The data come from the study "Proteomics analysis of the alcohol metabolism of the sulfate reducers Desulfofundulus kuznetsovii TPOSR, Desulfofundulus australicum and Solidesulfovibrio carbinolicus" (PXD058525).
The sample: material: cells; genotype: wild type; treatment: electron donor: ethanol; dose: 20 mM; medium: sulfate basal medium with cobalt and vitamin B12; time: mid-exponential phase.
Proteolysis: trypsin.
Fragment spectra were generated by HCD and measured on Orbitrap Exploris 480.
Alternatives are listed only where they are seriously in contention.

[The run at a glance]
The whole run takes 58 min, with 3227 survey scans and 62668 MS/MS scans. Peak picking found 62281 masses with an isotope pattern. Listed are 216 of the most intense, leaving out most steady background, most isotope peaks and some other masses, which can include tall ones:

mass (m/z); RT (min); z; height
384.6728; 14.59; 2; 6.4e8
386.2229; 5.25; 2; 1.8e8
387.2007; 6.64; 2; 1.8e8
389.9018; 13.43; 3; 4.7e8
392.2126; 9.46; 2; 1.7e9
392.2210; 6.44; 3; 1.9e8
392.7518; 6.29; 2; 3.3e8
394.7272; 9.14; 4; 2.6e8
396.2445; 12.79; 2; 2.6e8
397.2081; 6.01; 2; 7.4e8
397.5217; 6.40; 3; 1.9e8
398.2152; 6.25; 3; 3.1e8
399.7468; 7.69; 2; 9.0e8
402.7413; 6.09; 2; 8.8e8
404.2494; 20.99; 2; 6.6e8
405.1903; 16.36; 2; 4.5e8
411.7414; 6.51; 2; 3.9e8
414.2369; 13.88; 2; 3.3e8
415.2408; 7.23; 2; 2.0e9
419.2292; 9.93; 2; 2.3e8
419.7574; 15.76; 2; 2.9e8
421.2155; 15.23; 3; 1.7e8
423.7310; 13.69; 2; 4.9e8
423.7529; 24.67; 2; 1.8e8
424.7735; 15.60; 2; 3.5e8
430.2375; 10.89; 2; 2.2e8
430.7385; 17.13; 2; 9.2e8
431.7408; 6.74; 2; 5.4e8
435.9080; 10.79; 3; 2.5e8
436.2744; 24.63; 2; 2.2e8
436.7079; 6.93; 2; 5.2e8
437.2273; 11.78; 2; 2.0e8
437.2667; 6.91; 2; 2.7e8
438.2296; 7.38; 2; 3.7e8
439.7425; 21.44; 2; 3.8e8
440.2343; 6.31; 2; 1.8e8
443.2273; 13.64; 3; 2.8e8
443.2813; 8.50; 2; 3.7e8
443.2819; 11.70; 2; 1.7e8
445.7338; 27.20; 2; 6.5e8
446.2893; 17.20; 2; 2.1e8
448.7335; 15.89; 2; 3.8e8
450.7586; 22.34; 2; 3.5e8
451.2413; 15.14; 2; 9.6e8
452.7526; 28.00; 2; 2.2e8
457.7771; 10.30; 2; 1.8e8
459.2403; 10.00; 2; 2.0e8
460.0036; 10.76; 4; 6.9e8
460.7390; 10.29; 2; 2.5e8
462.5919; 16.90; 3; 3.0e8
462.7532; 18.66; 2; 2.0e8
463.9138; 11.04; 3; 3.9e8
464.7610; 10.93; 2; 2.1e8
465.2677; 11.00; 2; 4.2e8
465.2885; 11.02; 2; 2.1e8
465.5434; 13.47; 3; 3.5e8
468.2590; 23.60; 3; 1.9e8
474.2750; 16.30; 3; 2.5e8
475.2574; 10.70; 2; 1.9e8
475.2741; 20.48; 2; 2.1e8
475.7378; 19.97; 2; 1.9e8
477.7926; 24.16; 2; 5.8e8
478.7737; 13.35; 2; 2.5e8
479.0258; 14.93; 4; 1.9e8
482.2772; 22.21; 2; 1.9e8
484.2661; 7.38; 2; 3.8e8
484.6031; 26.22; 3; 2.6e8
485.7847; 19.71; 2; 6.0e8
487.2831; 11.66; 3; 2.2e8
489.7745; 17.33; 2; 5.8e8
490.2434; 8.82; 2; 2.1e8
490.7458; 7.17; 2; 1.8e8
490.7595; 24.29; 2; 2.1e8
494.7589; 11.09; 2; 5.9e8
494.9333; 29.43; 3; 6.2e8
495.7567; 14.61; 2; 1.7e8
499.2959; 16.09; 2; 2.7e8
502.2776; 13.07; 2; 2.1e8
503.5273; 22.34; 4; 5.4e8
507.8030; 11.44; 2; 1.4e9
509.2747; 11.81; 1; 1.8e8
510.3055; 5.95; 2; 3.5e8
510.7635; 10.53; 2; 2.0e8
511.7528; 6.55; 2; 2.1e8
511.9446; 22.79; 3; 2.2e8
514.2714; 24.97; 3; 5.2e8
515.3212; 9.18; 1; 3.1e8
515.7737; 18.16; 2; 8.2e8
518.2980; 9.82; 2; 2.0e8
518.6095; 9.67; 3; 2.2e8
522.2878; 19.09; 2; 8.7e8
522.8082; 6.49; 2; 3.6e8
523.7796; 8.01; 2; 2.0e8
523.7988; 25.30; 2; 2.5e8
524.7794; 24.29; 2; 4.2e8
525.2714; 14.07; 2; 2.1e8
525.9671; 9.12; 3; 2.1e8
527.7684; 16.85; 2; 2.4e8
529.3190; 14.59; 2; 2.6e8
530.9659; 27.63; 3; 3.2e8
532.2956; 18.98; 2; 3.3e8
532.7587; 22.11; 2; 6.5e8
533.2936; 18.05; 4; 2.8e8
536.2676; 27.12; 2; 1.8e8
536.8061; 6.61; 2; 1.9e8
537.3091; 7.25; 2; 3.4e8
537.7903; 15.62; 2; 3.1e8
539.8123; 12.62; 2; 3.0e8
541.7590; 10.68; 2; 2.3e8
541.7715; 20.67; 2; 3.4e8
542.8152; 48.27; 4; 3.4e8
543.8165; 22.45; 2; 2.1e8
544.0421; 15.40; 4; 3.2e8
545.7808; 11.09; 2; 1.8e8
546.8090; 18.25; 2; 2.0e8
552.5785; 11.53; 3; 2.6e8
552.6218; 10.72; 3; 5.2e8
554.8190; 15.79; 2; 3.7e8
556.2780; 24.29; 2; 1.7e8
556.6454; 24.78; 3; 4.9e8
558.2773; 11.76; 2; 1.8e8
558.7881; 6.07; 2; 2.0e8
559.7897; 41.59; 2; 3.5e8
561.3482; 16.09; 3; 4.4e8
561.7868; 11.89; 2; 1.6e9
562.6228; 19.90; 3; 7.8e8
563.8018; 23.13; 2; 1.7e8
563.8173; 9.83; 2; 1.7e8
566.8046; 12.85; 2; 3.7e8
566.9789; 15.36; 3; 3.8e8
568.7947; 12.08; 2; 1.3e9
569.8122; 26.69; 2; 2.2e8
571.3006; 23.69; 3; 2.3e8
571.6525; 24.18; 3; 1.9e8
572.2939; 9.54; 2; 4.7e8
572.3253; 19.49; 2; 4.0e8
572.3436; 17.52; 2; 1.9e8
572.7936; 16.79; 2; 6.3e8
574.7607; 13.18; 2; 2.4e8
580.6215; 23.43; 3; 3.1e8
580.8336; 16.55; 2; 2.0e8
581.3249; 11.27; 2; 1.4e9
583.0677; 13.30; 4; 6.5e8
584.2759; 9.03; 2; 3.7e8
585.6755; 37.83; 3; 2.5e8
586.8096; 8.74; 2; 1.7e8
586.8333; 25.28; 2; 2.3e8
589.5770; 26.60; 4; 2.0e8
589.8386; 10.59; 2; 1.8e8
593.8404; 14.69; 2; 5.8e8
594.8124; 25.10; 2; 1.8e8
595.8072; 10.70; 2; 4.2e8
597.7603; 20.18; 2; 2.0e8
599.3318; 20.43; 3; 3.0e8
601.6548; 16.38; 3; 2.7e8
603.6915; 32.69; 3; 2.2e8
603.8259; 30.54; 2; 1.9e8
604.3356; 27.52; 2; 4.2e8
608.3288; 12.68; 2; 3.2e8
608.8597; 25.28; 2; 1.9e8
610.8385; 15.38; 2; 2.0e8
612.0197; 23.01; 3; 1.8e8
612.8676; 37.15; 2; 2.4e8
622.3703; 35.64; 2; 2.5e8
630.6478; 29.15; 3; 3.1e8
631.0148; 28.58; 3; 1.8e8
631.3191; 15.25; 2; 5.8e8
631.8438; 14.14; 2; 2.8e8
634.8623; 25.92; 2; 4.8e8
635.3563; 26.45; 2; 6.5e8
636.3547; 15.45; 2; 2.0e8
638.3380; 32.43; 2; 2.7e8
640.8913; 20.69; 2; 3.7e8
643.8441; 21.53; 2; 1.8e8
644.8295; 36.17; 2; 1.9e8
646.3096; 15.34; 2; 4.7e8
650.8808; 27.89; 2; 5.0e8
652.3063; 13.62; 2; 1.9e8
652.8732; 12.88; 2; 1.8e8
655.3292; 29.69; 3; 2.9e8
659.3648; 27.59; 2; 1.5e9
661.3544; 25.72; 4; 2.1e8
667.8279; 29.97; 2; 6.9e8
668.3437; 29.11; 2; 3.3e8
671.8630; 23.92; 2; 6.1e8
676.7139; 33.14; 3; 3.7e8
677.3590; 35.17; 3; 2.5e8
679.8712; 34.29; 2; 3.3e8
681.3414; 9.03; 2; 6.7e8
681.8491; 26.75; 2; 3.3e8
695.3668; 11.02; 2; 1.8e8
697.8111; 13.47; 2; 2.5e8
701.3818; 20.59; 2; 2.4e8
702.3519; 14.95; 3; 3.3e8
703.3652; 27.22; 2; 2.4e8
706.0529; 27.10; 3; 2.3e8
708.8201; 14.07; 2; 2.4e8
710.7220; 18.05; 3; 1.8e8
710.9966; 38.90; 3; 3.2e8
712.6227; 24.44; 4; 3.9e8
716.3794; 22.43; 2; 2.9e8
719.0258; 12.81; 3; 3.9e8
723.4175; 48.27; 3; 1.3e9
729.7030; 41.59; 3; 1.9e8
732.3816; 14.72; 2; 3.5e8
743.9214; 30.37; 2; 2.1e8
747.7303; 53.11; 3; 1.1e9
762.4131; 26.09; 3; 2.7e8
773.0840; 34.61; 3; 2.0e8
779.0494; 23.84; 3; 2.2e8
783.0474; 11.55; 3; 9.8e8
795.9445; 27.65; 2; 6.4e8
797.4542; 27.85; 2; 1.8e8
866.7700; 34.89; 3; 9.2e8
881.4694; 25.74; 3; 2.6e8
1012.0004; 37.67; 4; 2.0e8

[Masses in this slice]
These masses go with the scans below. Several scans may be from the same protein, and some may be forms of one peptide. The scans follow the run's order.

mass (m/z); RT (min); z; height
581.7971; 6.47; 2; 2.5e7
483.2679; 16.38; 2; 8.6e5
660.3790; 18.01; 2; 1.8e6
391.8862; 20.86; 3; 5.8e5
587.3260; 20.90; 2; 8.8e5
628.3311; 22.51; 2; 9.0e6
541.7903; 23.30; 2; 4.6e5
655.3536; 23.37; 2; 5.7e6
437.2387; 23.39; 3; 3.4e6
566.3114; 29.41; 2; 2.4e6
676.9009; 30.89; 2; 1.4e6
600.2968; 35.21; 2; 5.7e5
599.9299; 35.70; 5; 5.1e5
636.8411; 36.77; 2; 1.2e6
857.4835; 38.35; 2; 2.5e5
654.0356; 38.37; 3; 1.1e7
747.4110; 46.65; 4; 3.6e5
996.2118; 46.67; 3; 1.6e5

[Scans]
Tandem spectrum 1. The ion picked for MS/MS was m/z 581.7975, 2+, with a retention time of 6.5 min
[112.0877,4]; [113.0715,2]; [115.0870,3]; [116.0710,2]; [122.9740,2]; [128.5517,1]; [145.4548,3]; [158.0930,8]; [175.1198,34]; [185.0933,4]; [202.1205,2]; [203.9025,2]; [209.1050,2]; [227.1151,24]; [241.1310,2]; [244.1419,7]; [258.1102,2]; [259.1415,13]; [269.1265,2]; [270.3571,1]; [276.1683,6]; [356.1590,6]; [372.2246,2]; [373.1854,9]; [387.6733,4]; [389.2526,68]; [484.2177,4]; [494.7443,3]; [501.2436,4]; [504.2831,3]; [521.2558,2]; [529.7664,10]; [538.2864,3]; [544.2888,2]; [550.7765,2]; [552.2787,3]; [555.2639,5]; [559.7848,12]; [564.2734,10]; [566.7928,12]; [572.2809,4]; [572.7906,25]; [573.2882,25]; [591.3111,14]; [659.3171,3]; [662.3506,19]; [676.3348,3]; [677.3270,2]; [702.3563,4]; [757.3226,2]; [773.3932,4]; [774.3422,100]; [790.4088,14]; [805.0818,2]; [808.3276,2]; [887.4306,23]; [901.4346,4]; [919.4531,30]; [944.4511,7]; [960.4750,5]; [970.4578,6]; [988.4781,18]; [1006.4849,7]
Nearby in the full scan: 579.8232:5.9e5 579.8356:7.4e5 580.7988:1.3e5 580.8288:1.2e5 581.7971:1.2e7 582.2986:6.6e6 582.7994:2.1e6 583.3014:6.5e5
Call: SREQASDLTR 0.99
Source protein: uroporphyrinogen-III C-methyltransferase (cobA, A0A4P6HFI2, Solidesulfovibrio carbinolicus)
What each peak is: imm. R-NH3 at 112.0877 | y1-NH3 at 158.0930 | y1 at 175.1198 | b2-NH3 at 227.1151 | b2 at 244.1419 | internal EQ at 258.1102 | y2-NH3 at 259.1415 | y2 at 276.1683 | b3-NH3 at 356.1590 | y3-NH3 at 372.2246 | b3 at 373.1854 | b7++ at 387.6733 | y3 at 389.2526 | b4-NH3 at 484.2177 | b9++ at 494.7443 | b4 at 501.2436 | y4 at 504.2831 | y9-NH3++ at 529.7664 | y9++ at 538.2864 | a5 at 544.2888 | b5 at 572.2809 | precursor-H2O++ at 572.7906 | precursor-NH3++ at 573.2882 | y5 at 591.3111 | b6 at 659.3171 | y6 at 662.3506 | b7-NH3 at 757.3226 | y7-NH3 at 773.3932 | b7 at 774.3422 | y7 at 790.4088 | b8 at 887.4306 | y8-H2O at 901.4346 | y8 at 919.4531 | a9 at 960.4750 | b9-H2O at 970.4578 | b9 at 988.4781

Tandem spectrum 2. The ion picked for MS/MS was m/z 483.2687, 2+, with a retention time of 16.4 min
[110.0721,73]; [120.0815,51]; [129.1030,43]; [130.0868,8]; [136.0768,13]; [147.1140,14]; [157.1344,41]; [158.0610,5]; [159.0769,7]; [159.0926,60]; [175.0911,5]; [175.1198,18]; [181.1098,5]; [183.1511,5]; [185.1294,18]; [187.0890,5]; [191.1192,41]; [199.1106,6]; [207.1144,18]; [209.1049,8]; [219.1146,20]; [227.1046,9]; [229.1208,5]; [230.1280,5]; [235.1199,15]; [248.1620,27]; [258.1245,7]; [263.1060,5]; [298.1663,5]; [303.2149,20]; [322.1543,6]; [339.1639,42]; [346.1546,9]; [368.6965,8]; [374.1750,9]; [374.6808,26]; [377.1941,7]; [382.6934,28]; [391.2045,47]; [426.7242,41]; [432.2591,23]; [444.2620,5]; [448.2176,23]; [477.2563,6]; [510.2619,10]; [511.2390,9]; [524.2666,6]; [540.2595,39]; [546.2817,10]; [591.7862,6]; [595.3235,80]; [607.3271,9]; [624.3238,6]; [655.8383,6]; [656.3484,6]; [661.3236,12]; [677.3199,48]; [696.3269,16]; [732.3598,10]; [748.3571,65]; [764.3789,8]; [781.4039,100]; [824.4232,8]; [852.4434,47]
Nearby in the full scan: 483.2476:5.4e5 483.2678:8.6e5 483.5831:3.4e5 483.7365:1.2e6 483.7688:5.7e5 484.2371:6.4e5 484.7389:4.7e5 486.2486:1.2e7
Call: LAWYEKR 0.95
Source protein: uroporphyrinogen-III C-methyltransferase (cobA, A0A4P6HFI2, Solidesulfovibrio carbinolicus)
What each peak is: imm. Y at 136.0768 | a2 at 157.1344 | imm. W at 159.0926 | y1 at 175.1198 | b2 at 185.1294 | internal AW-CO at 230.1280 | internal AW at 258.1245 | y4++ at 298.1663 | y2 at 303.2149 | y5-NH3++ at 382.6934 | y5++ at 391.2045 | y6++ at 426.7242 | y3 at 432.2591 | y4 at 595.3235 | y5-NH3 at 764.3789 | y5 at 781.4039 | y6 at 852.4434

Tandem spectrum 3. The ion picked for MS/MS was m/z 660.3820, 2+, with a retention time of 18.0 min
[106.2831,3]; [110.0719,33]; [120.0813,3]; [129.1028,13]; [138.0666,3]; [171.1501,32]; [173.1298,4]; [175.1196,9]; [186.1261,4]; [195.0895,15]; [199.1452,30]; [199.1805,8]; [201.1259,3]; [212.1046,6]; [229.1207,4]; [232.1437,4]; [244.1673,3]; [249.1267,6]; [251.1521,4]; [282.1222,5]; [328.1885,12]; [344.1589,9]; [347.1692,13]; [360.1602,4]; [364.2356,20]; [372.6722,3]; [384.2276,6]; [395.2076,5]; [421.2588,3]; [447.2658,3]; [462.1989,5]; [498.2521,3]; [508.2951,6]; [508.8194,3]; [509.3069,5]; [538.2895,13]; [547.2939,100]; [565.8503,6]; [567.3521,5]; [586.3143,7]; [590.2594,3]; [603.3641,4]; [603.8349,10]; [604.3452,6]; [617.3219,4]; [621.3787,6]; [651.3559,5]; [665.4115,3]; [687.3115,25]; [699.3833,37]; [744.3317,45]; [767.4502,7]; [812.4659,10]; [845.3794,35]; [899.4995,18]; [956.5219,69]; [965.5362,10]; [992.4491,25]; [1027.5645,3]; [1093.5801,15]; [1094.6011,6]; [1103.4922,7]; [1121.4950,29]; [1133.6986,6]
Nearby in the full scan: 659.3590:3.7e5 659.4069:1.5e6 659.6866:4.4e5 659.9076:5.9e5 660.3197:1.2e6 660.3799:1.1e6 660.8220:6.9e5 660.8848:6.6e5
Call: ILHGSLPLQEGR 0.99
Source protein: Cell division ATP-binding protein FtsE (C3Y92_00315, A0A4P6HH22, Solidesulfovibrio carbinolicus)
What each peak is: imm. H at 110.0719 | internal SL-CO at 173.1298 | y1 at 175.1196 | internal HG at 195.0895 | a2 at 199.1805 | internal SL at 201.1259 | y2 at 232.1437 | internal LH at 251.1521 | internal HGS at 282.1222 | y3-NH3 at 344.1589 | b3 at 364.2356 | internal LHGS at 395.2076 | b4 at 421.2588 | b5 at 508.2951 | y10-H2O++ at 538.2895 | y10++ at 547.2939 | b6-H2O at 603.3641 | y11++ at 603.8349 | b6 at 621.3787 | y6 at 699.3833 | y7 at 812.4659 | y8 at 899.4995 | y9 at 956.5219 | y10 at 1093.5801
Likely also present: VVEFTGPGADGDR [z=2] - b2 at 199.1452 | b3 at 328.1885 | y3 at 347.1692 | y4 at 462.1989 | y6 at 590.2594 | y7 at 687.3115 | y8 at 744.3317 | y9 at 845.3794 | y10 at 992.4491 | y11 at 1121.4950

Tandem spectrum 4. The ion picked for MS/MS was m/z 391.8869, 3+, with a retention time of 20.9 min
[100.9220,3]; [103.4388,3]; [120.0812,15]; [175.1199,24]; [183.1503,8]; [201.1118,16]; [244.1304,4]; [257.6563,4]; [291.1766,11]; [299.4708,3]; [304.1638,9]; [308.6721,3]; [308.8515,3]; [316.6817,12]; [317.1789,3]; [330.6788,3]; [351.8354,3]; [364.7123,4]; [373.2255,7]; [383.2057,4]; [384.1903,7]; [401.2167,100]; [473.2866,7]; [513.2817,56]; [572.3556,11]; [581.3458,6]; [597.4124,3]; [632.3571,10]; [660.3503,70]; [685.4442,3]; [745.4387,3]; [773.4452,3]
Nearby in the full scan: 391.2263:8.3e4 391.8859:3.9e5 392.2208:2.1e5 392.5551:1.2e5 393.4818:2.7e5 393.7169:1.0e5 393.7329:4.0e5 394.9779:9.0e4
Call: GLRADFIPER 0.99
Source protein: uroporphyrinogen-III C-methyltransferase (cobA, A0A4P6HFI2, Solidesulfovibrio carbinolicus)
What each peak is: imm. F at 120.0812 | y1 at 175.1199 | y3++ at 201.1118 | y4++ at 257.6563 | y2 at 304.1638 | b6++ at 330.6788 | y3-H2O at 383.2057 | y3-NH3 at 384.1903 | y3 at 401.2167 | b5 at 513.2817 | a6 at 632.3571 | b6 at 660.3503

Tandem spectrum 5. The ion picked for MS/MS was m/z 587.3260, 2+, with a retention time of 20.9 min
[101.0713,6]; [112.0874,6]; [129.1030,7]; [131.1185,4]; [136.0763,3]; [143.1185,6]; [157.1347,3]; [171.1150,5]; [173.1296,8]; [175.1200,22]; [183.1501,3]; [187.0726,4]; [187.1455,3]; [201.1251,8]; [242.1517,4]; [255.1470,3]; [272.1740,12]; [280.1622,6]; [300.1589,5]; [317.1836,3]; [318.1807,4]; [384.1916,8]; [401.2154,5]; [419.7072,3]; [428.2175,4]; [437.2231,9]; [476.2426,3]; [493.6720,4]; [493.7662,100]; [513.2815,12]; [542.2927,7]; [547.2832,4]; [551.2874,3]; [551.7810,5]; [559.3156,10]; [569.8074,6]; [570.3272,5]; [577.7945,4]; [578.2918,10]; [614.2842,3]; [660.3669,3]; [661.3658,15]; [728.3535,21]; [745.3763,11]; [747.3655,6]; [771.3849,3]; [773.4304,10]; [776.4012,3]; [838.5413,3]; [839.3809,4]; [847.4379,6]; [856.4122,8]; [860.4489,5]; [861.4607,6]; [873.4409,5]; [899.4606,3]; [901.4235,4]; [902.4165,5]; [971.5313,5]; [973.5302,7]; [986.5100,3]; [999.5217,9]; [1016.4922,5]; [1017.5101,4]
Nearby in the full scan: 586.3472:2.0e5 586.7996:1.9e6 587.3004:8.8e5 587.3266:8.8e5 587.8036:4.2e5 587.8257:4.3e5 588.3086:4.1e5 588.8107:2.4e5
Same neutral mass as scan 4, at another charge and at about the same time. Recurring here: scan 4's b5, y1 and y3.
Call: GLRADFIPER 0.99
Source protein: uroporphyrinogen-III C-methyltransferase (cobA, A0A4P6HFI2, Solidesulfovibrio carbinolicus)
What each peak is: imm. R-NH3 at 112.0874 | a2 at 143.1185 | b2 at 171.1150 | y1 at 175.1200 | internal AD at 187.0726 | y3-NH3 at 384.1916 | y3 at 401.2154 | y8-NH3++ at 493.7662 | b5 at 513.2815 | y5 at 661.3658 | b7 at 773.4304 | y6 at 776.4012 | y7 at 847.4379 | a9 at 971.5313 | y8-NH3 at 986.5100 | b9 at 999.5217

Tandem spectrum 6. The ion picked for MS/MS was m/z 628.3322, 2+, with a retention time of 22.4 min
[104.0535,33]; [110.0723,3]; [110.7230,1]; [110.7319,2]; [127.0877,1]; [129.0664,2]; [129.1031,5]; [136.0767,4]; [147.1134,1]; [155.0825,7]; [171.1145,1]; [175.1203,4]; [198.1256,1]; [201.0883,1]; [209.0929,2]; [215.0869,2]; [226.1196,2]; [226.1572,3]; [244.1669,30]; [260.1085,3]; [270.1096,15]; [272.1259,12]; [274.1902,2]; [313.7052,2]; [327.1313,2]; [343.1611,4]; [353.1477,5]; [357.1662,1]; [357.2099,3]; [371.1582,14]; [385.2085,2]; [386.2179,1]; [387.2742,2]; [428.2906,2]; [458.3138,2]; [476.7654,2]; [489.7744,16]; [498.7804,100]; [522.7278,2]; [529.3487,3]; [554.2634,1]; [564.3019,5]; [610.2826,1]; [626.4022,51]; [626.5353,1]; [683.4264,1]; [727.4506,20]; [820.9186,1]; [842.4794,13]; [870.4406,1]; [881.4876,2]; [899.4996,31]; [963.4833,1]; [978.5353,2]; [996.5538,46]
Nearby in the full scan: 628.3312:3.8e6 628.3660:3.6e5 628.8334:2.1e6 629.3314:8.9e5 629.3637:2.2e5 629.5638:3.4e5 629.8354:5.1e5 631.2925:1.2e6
Call: AGMPGDTPAALVR 0.99
Source protein: uroporphyrinogen-III C-methyltransferase (cobA, A0A4P6HFI2, Solidesulfovibrio carbinolicus)
What each peak is: imm. M at 104.0535 | internal PG-CO at 127.0877 | b2 at 129.0664 | internal PG at 155.0825 | y1 at 175.1203 | b3 at 260.1085 | internal PGD at 270.1096 | y2 at 274.1902 | y6++ at 313.7052 | internal PGDT at 371.1582 | y3 at 387.2742 | y4 at 458.3138 | y10-H2O++ at 489.7744 | y10++ at 498.7804 | y5 at 529.3487 | y11++ at 564.3019 | y6 at 626.4022 | y7 at 727.4506 | y8 at 842.4794 | y9-H2O at 881.4876 | y9 at 899.4996 | y10-H2O at 978.5353 | y10 at 996.5538

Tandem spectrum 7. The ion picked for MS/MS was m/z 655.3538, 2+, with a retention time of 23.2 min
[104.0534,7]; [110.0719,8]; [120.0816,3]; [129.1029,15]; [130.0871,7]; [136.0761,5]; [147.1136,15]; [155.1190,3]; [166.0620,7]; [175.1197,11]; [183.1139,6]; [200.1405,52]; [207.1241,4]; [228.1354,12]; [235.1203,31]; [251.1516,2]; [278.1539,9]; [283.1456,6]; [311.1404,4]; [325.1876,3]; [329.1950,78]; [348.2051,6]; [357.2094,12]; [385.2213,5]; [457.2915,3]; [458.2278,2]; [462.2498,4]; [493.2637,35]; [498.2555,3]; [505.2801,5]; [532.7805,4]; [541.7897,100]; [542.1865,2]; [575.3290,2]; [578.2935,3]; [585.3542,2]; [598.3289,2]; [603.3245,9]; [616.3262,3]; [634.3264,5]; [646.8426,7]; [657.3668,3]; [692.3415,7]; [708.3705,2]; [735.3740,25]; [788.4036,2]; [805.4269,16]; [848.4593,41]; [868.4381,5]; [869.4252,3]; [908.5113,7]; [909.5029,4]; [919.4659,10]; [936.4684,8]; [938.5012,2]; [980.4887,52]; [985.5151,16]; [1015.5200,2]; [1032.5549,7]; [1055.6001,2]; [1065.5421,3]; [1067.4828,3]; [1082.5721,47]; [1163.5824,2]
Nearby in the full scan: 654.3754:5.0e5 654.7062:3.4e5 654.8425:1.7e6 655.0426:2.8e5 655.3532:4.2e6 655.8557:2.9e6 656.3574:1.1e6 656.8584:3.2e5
Call: NLPHITENLMK 0.99
Source protein: uroporphyrinogen-III C-methyltransferase (cobA, A0A4P6HFI2, Solidesulfovibrio carbinolicus)
What each peak is: imm. M at 104.0534 | imm. H at 110.0719 | y1-H2O at 129.1029 | y1-NH3 at 130.0871 | y1 at 147.1136 | a2 at 200.1405 | internal PH-CO at 207.1241 | b2 at 228.1354 | internal PH at 235.1203 | internal HI at 251.1516 | y2 at 278.1539 | b3 at 325.1876 | internal LPH at 348.2051 | internal ITEN at 458.2278 | b4 at 462.2498 | y8++ at 493.2637 | y4 at 505.2801 | y9-H2O++ at 532.7805 | y9++ at 541.7897 | b5 at 575.3290 | internal PHITE at 578.2935 | y10++ at 598.3289 | y5 at 634.3264 | precursor-NH3++ at 646.8426 | internal PHITEN at 692.3415 | y6 at 735.3740 | b7-NH3 at 788.4036 | b7 at 805.4269 | y7 at 848.4593 | b8 at 919.4659 | y8 at 985.5151 | b9-NH3 at 1015.5200 | b9 at 1032.5549 | y9-NH3 at 1065.5421 | y9 at 1082.5721 | b10 at 1163.5824

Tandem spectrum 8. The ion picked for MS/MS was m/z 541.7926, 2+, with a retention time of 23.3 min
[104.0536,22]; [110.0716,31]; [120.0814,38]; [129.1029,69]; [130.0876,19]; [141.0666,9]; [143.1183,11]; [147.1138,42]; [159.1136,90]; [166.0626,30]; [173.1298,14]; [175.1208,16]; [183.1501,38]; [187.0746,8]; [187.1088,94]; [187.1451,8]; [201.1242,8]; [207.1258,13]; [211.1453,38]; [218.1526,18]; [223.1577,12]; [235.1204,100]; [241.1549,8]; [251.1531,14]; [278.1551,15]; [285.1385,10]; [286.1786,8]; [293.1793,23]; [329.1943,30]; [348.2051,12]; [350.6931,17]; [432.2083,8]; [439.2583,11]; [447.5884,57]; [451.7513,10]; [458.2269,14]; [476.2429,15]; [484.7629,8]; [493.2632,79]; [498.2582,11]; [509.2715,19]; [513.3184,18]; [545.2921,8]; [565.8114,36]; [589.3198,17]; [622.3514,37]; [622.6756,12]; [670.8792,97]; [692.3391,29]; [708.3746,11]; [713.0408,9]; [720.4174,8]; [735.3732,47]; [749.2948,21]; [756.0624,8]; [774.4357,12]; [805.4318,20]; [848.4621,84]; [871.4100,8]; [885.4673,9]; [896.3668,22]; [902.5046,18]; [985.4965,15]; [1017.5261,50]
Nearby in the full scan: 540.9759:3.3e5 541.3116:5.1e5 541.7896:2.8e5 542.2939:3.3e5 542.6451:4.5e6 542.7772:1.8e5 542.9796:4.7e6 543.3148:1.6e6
Relative to scan 7, this peptide measures about 227.12 Da lighter. Shared peaks include that scan's y1, y2, y6, y7 and y8++. Moved by the same mass: scan 7's b4 to 235.1204 (b2 here), b5 to 348.2051 (b3 here), b8 to 692.3391 (b6 here), b9 to 805.4318 (b7 here).
Call: PHITENLMK 0.99
Source protein: uroporphyrinogen-III C-methyltransferase (cobA, A0A4P6HFI2, Solidesulfovibrio carbinolicus)
What each peak is: imm. M at 104.0536 | imm. H at 110.0716 | y1-H2O at 129.1029 | y1-NH3 at 130.0876 | y1 at 147.1138 | a2 at 207.1258 | b2 at 235.1204 | y2 at 278.1551 | b3 at 348.2051 | internal ITEN at 458.2269 | y8++ at 493.2632 | b6 at 692.3391 | y6 at 735.3732 | b7 at 805.4318 | y7 at 848.4621

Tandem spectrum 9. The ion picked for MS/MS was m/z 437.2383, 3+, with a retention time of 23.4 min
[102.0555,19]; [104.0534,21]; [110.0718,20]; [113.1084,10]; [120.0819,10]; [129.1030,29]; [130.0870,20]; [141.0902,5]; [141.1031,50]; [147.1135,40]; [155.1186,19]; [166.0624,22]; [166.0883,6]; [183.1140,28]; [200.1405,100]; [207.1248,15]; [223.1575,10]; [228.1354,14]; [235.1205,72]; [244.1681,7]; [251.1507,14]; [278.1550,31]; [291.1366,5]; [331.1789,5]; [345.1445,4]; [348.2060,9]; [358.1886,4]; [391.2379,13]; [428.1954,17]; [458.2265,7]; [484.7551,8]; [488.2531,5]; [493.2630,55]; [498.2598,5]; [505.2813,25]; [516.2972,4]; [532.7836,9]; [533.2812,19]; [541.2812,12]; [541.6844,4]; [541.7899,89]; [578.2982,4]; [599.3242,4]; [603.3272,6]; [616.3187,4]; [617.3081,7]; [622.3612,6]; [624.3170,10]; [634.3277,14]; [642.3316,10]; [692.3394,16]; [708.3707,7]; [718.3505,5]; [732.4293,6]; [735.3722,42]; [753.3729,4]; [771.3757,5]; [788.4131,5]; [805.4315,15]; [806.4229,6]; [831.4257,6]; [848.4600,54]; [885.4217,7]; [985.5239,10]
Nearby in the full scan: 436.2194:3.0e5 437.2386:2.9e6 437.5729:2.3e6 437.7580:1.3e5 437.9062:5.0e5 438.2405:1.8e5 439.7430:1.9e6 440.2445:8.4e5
Same neutral mass as scan 7, in a different charge state and at about the same time. Shared peaks include scan 7's y2, y4, y5, y6, y7, y8, y8++ and y9++.
Call: NLPHITENLMK 0.99
Source protein: uroporphyrinogen-III C-methyltransferase (cobA, A0A4P6HFI2, Solidesulfovibrio carbinolicus)
What each peak is: imm. E at 102.0555 | imm. M at 104.0534 | imm. H at 110.0718 | y1-H2O at 129.1030 | y1-NH3 at 130.0870 | y1 at 147.1135 | a2 at 200.1405 | internal PH-CO at 207.1248 | internal HI-CO at 223.1575 | b2 at 228.1354 | internal PH at 235.1205 | internal HI at 251.1507 | y2 at 278.1550 | internal TEN at 345.1445 | internal LPH at 348.2060 | y3 at 391.2379 | internal ITEN at 458.2265 | y8-NH3++ at 484.7551 | y4-NH3 at 488.2531 | y8++ at 493.2630 | y4 at 505.2813 | y9-H2O++ at 532.7836 | y9-NH3++ at 533.2812 | y9++ at 541.7899 | internal PHITE at 578.2982 | y5-H2O at 616.3187 | y5 at 634.3277 | internal PHITEN at 692.3394 | y6-NH3 at 718.3505 | y6 at 735.3722 | b7 at 805.4315 | y7-NH3 at 831.4257 | y7 at 848.4600 | y8 at 985.5239

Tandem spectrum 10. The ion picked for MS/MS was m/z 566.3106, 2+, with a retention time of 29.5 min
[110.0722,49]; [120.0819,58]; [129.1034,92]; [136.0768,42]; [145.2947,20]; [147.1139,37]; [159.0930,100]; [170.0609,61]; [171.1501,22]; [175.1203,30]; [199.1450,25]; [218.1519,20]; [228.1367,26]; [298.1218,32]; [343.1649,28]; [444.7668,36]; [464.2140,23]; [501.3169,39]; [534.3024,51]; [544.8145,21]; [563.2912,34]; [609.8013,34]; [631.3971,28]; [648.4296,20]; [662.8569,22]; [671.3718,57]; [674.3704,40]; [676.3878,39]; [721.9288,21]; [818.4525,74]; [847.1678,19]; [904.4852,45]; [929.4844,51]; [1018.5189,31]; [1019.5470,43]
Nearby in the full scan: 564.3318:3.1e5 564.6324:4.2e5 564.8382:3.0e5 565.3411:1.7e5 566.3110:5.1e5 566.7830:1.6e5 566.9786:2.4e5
Call: INDLLVDMAK 0.99
Source protein: uroporphyrinogen-III C-methyltransferase (cobA, A0A4P6HFI2, Solidesulfovibrio carbinolicus)
What each peak is: y1-H2O at 129.1034 | y1 at 147.1139 | y2 at 218.1519 | b2 at 228.1367 | b3 at 343.1649 | y4 at 464.2140 | y5 at 563.2912 | y8 at 904.4852 | y9 at 1018.5189

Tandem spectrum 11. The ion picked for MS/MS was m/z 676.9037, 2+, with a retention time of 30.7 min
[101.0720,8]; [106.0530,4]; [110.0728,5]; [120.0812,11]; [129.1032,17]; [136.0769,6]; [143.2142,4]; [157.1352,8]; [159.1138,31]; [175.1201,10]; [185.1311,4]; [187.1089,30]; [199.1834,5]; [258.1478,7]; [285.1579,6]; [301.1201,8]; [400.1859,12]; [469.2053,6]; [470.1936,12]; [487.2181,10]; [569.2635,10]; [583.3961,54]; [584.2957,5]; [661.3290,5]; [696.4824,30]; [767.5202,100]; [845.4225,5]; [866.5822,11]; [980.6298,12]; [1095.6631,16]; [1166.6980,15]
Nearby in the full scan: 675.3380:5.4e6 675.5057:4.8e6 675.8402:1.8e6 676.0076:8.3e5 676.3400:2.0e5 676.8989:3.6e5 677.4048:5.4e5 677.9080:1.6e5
Call: SVADNVALPLVVR 0.99
Source protein: Cell division ATP-binding protein FtsE (C3Y92_00315, A0A4P6HH22, Solidesulfovibrio carbinolicus)
What each peak is: internal AL-CO at 157.1352 | a2 at 159.1138 | y1 at 175.1201 | internal AL at 185.1311 | b2 at 187.1089 | b3 at 258.1478 | internal NVA at 285.1579 | internal VADN at 400.1859 | b5-H2O at 469.2053 | b5-NH3 at 470.1936 | b5 at 487.2181 | b6-NH3 at 569.2635 | y5 at 583.3961 | y6 at 696.4824 | y7 at 767.5202 | y8 at 866.5822 | y9 at 980.6298 | y10 at 1095.6631 | y11 at 1166.6980

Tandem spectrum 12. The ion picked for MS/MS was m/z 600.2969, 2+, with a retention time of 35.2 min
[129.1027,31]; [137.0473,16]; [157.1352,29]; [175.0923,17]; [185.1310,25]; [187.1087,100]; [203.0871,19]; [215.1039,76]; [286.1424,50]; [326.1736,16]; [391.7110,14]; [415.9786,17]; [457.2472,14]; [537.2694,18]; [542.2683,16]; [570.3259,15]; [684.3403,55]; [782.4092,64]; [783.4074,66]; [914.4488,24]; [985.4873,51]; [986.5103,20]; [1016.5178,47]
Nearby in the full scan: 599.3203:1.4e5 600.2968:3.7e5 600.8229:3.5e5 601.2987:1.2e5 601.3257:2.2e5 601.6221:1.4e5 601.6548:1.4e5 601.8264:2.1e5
Call: DVAMVFQDFK 0.99
Source protein: Cell division ATP-binding protein FtsE (C3Y92_00315, A0A4P6HH22, Solidesulfovibrio carbinolicus)
What each peak is: y1-H2O at 129.1027 | internal AM-CO at 175.0923 | a2 at 187.1087 | internal AM at 203.0871 | b2 at 215.1039 | b3 at 286.1424 | y4 at 537.2694 | y5 at 684.3403 | y6 at 783.4074 | y7 at 914.4488 | y8 at 985.4873

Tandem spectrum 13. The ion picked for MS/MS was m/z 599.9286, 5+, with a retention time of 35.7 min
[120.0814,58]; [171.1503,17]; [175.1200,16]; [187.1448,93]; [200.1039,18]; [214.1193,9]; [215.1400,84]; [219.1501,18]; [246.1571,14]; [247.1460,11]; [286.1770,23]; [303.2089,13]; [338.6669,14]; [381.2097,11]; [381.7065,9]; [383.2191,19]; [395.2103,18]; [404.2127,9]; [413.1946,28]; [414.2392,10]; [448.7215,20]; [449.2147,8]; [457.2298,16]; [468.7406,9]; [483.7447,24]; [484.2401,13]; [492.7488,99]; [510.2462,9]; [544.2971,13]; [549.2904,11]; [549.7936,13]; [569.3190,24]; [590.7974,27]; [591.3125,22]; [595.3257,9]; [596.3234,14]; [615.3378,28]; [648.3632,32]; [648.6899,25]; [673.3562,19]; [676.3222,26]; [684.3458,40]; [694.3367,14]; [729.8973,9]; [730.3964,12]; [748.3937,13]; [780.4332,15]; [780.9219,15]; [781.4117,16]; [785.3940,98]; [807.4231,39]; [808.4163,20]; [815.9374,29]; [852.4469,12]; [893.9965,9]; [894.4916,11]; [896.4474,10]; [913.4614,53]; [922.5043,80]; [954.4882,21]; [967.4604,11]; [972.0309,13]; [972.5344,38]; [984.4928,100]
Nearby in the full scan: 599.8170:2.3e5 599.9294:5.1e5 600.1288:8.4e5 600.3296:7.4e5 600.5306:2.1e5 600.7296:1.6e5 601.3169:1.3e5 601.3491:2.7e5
Compared with scan 2, the neutral mass is about 2030.08 Da heavier. Shared peaks include scan 2's y1, y2, y4, y5 and y6.
Call: HGFAPPSLFVVGGVATLHDKLAWYEKR 0.99
Source protein: uroporphyrinogen-III C-methyltransferase (cobA, A0A4P6HFI2, Solidesulfovibrio carbinolicus)
What each peak is: imm. F at 120.0814 | y1 at 175.1200 | internal VGG at 214.1193 | internal ATL at 286.1770 | y2 at 303.2089 | b7-H2O++ at 338.6669 | b8-H2O++ at 395.2103 | b8++ at 404.2127 | b4 at 413.1946 | y3-H2O at 414.2392 | b9-H2O++ at 468.7406 | b5 at 510.2462 | y13+++ at 544.2971 | y4 at 595.3257 | y15+++ at 596.3234 | y16+++ at 615.3378 | y17+++ at 648.3632 | y10++ at 673.3562 | b7-H2O at 676.3222 | b7 at 694.3367 | y11++ at 729.8973 | y19+++ at 730.3964 | y12++ at 780.4332 | y5 at 781.4117 | b8 at 807.4231 | y13++ at 815.9374 | y6 at 852.4469 | y15++ at 893.9965 | b18++ at 894.4916 | y16++ at 922.5043 | b9 at 954.4882 | y17++ at 972.0309

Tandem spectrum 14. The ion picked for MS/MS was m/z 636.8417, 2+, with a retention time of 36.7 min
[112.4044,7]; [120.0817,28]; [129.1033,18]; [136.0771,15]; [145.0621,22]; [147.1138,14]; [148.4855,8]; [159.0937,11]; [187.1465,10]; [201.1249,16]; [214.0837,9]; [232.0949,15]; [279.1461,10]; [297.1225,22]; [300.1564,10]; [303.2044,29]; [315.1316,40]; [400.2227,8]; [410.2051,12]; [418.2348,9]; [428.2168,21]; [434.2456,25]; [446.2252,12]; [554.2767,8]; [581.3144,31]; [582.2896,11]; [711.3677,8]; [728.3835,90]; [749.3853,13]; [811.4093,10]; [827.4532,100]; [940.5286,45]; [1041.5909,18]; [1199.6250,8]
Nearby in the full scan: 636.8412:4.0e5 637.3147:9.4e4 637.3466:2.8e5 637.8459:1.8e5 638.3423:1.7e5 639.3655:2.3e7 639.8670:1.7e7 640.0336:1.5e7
Call: SGSTLVFFMGVK 0.99
Source protein: uroporphyrinogen-III C-methyltransferase (cobA, A0A4P6HFI2, Solidesulfovibrio carbinolicus)
What each peak is: imm. F at 120.0817 | y1-H2O at 129.1033 | b2 at 145.0621 | y1 at 147.1138 | b3-H2O at 214.0837 | b3 at 232.0949 | y3 at 303.2044 | b4-H2O at 315.1316 | a5 at 418.2348 | b5-H2O at 428.2168 | y4 at 434.2456 | b5 at 446.2252 | y5 at 581.3144 | y6 at 728.3835 | y7 at 827.4532 | y9 at 1041.5909

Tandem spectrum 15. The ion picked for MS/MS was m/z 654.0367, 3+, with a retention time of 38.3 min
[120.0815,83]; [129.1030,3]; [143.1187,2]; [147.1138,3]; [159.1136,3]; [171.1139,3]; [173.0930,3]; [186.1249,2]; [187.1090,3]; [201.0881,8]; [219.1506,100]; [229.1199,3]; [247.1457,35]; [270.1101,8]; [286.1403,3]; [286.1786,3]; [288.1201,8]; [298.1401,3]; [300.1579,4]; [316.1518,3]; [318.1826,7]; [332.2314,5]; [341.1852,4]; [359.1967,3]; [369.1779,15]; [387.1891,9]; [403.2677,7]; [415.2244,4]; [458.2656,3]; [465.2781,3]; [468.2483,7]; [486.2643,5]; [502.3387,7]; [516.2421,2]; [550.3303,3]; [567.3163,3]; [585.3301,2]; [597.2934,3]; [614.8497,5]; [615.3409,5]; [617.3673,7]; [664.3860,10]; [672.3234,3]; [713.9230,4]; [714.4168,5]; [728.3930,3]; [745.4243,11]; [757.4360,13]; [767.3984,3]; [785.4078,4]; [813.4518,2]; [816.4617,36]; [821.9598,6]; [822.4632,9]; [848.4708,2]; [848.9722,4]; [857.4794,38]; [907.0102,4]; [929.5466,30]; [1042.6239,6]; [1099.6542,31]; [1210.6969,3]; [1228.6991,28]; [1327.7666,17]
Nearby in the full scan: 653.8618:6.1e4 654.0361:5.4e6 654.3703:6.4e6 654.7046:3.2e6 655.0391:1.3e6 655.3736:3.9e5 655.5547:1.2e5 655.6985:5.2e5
Call: FVAESVVEGLLAQDVAGKK 0.99
Source protein: uroporphyrinogen-III C-methyltransferase (cobA, A0A4P6HFI2, Solidesulfovibrio carbinolicus)
What each peak is: imm. F at 120.0815 | y1-H2O at 129.1030 | internal VA-CO at 143.1187 | y1 at 147.1138 | internal SV-CO at 159.1136 | internal VA at 171.1139 | internal AE-CO at 173.0930 | internal GK at 186.1249 | internal SV at 187.1090 | internal AE at 201.0881 | a2 at 219.1506 | internal VE at 229.1199 | b2 at 247.1457 | internal AES-H2O at 270.1101 | internal VEG at 286.1403 | internal SVV at 286.1786 | internal AES at 288.1201 | internal ESV-H2O at 298.1401 | internal VAE at 300.1579 | internal ESV at 316.1518 | b3 at 318.1826 | y3 at 332.2314 | internal VAES at 387.1891 | y4 at 403.2677 | internal ESVV at 415.2244 | y9++ at 465.2781 | y5 at 502.3387 | y11++ at 550.3303 | y12++ at 614.8497 | y6 at 617.3673 | y13++ at 664.3860 | y14++ at 713.9230 | y7-NH3 at 728.3930 | y7 at 745.4243 | y15++ at 757.4360 | y16-NH3++ at 813.4518 | y8 at 816.4617 | y16++ at 821.9598 | y16++ M+1 at 822.4632 | y17-H2O++ at 848.4708 | y17-NH3++ at 848.9722 | y17++ at 857.4794 | y18++ at 907.0102 | y9 at 929.5466 | y10 at 1042.6239 | y11 at 1099.6542 | y12-H2O at 1210.6969 | y12 at 1228.6991 | y13 at 1327.7666

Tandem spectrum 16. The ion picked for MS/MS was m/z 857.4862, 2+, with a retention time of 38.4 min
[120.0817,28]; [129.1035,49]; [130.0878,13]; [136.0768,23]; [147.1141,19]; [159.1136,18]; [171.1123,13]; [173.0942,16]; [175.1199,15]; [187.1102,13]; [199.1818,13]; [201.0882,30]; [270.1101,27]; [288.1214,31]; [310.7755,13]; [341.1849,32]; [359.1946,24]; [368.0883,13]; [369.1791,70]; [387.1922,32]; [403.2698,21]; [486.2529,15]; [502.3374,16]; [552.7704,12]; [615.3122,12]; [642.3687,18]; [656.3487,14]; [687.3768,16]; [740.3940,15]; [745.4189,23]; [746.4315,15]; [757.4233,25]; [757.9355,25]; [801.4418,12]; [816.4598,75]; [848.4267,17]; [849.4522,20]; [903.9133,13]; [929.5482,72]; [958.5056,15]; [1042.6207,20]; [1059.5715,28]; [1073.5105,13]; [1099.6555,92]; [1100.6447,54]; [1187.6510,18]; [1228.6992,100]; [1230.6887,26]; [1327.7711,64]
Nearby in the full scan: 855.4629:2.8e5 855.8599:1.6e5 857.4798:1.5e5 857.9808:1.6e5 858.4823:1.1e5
Against scan 15, the neutral mass is about 246.13 Da lighter. The two peak together, so the shorter may have broken off the longer in the ion source. Shared peaks include that scan's y5, y7, y8, y9, y10, y11, y12 and y13.
Call: AESVVEGLLAQDVAGKK 0.90
Source protein: uroporphyrinogen-III C-methyltransferase (cobA, A0A4P6HFI2, Solidesulfovibrio carbinolicus)
What each peak is: y1-H2O at 129.1035 | y1-NH3 at 130.0878 | y1 at 147.1141 | internal SV-CO at 159.1136 | internal GL at 171.1123 | a2 at 173.0942 | internal SV at 187.1102 | b2 at 201.0882 | b3-H2O at 270.1101 | b3 at 288.1214 | a4 at 359.1946 | b4-H2O at 369.1791 | b4 at 387.1922 | y4 at 403.2698 | b5 at 486.2529 | y5 at 502.3374 | y7 at 745.4189 | y8 at 816.4598 | y9 at 929.5482 | y10 at 1042.6207 | y11 at 1099.6555 | y12 at 1228.6992 | y13 at 1327.7711

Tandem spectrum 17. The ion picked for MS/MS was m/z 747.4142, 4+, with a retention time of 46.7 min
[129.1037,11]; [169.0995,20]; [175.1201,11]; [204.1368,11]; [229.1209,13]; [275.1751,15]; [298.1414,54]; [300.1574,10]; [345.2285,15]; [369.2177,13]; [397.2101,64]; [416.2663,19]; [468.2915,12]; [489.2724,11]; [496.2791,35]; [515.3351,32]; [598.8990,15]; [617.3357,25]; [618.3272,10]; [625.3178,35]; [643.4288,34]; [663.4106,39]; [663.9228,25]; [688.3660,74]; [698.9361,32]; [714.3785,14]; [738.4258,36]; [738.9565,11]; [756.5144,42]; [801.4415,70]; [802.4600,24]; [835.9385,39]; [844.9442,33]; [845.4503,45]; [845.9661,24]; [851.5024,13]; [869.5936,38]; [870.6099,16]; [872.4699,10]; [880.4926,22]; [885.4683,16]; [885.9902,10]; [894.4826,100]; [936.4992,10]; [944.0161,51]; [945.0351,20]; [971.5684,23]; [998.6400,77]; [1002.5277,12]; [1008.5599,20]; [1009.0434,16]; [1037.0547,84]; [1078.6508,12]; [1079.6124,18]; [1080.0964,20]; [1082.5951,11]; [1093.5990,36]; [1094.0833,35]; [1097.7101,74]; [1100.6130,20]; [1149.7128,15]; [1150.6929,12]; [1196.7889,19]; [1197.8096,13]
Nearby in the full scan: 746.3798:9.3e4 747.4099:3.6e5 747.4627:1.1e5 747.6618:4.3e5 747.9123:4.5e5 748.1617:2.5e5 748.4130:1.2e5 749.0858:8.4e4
Call: GLRADFIPERFVAESVVEGLLAQDVAGK 0.90
Source protein: uroporphyrinogen-III C-methyltransferase (cobA, A0A4P6HFI2, Solidesulfovibrio carbinolicus)
What each peak is: y1-H2O at 129.1037 | y2 at 204.1368 | y3 at 275.1751 | y6-H2O++ at 300.1574 | y5 at 489.2724 | y6 at 617.3357 | y7 at 688.3660 | y8 at 801.4415 | b15-H2O++ at 835.9385 | b15++ at 844.9442 | b15++ M+1 at 845.4503 | b16-H2O++ at 885.4683 | b16-NH3++ at 885.9902 | b16++ at 894.4826 | b17++ at 944.0161 | y10 at 971.5684 | b18++ at 1008.5599 | b19++ at 1037.0547 | y11-H2O at 1082.5951 | b20++ at 1093.5990 | y11 at 1100.6130

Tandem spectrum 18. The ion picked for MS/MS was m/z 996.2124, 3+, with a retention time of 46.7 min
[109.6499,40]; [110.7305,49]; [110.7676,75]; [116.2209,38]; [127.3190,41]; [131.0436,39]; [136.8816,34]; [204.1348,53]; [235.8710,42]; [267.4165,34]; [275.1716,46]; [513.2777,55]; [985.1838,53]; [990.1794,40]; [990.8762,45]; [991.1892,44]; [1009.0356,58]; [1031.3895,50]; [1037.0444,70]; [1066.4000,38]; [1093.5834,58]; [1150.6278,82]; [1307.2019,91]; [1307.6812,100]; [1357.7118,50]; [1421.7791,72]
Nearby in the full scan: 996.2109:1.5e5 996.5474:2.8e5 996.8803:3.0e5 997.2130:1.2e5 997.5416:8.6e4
The same neutral mass as scan 17, at another charge and at about the same time. Recurring here: that scan's b19++, b20++, y2 and y3.
Call: GLRADFIPERFVAESVVEGLLAQDVAGK 0.60
Source protein: uroporphyrinogen-III C-methyltransferase (cobA, A0A4P6HFI2, Solidesulfovibrio carbinolicus), if the peptide is right
What each peak is: y2 at 204.1348 | y3 at 275.1716 | b5 at 513.2777 | b19++ at 1037.0444 | b20++ at 1093.5834 | b24++ at 1307.2019

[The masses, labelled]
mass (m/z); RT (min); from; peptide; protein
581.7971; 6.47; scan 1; SREQASDLTR; cobA
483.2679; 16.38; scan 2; LAWYEKR; cobA
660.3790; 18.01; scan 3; ILHGSLPLQEGR; Cell division ATP-binding protein FtsE (A0A4P6HH22)
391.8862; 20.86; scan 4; GLRADFIPER; cobA
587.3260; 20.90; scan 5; GLRADFIPER; cobA
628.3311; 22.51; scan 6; AGMPGDTPAALVR; cobA
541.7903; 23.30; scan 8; PHITENLMK; cobA
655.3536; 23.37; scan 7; NLPHITENLMK; cobA
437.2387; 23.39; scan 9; NLPHITENLMK; cobA
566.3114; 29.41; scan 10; INDLLVDMAK; cobA
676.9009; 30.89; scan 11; SVADNVALPLVVR; Cell division ATP-binding protein FtsE (A0A4P6HH22)
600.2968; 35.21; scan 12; DVAMVFQDFK; Cell division ATP-binding protein FtsE (A0A4P6HH22)
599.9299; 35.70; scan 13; HGFAPPSLFVVGGVATLHDKLAWYEKR; cobA
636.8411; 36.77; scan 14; SGSTLVFFMGVK; cobA
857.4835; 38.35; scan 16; AESVVEGLLAQDVAGKK; cobA
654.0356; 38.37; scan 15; FVAESVVEGLLAQDVAGKK; cobA
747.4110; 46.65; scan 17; GLRADFIPERFVAESVVEGLLAQDVAGK; cobA
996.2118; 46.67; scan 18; GLRADFIPERFVAESVVEGLLAQDVAGK (uncertain); cobA, if the peptide is right

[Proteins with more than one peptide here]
- Scans 1, 2, 4, 5, 6, 7, 8, 9, 10, 13, 14, 15, 16 and 17: 12 peptides of uroporphyrinogen-III C-methyltransferase (cobA, A0A4P6HFI2, Solidesulfovibrio carbinolicus). These scans cover residues 68-77, 163-198, 222-248, 260-269 and 353-381 of its 504 residues. Scan 18 may belong here too.
- Scans 3, 11 and 12: 3 peptides of Cell division ATP-binding protein FtsE (C3Y92_00315, A0A4P6HH22, Solidesulfovibrio carbinolicus). These scans cover residues 46-57, 79-88 and 94-106 of its 231 residues.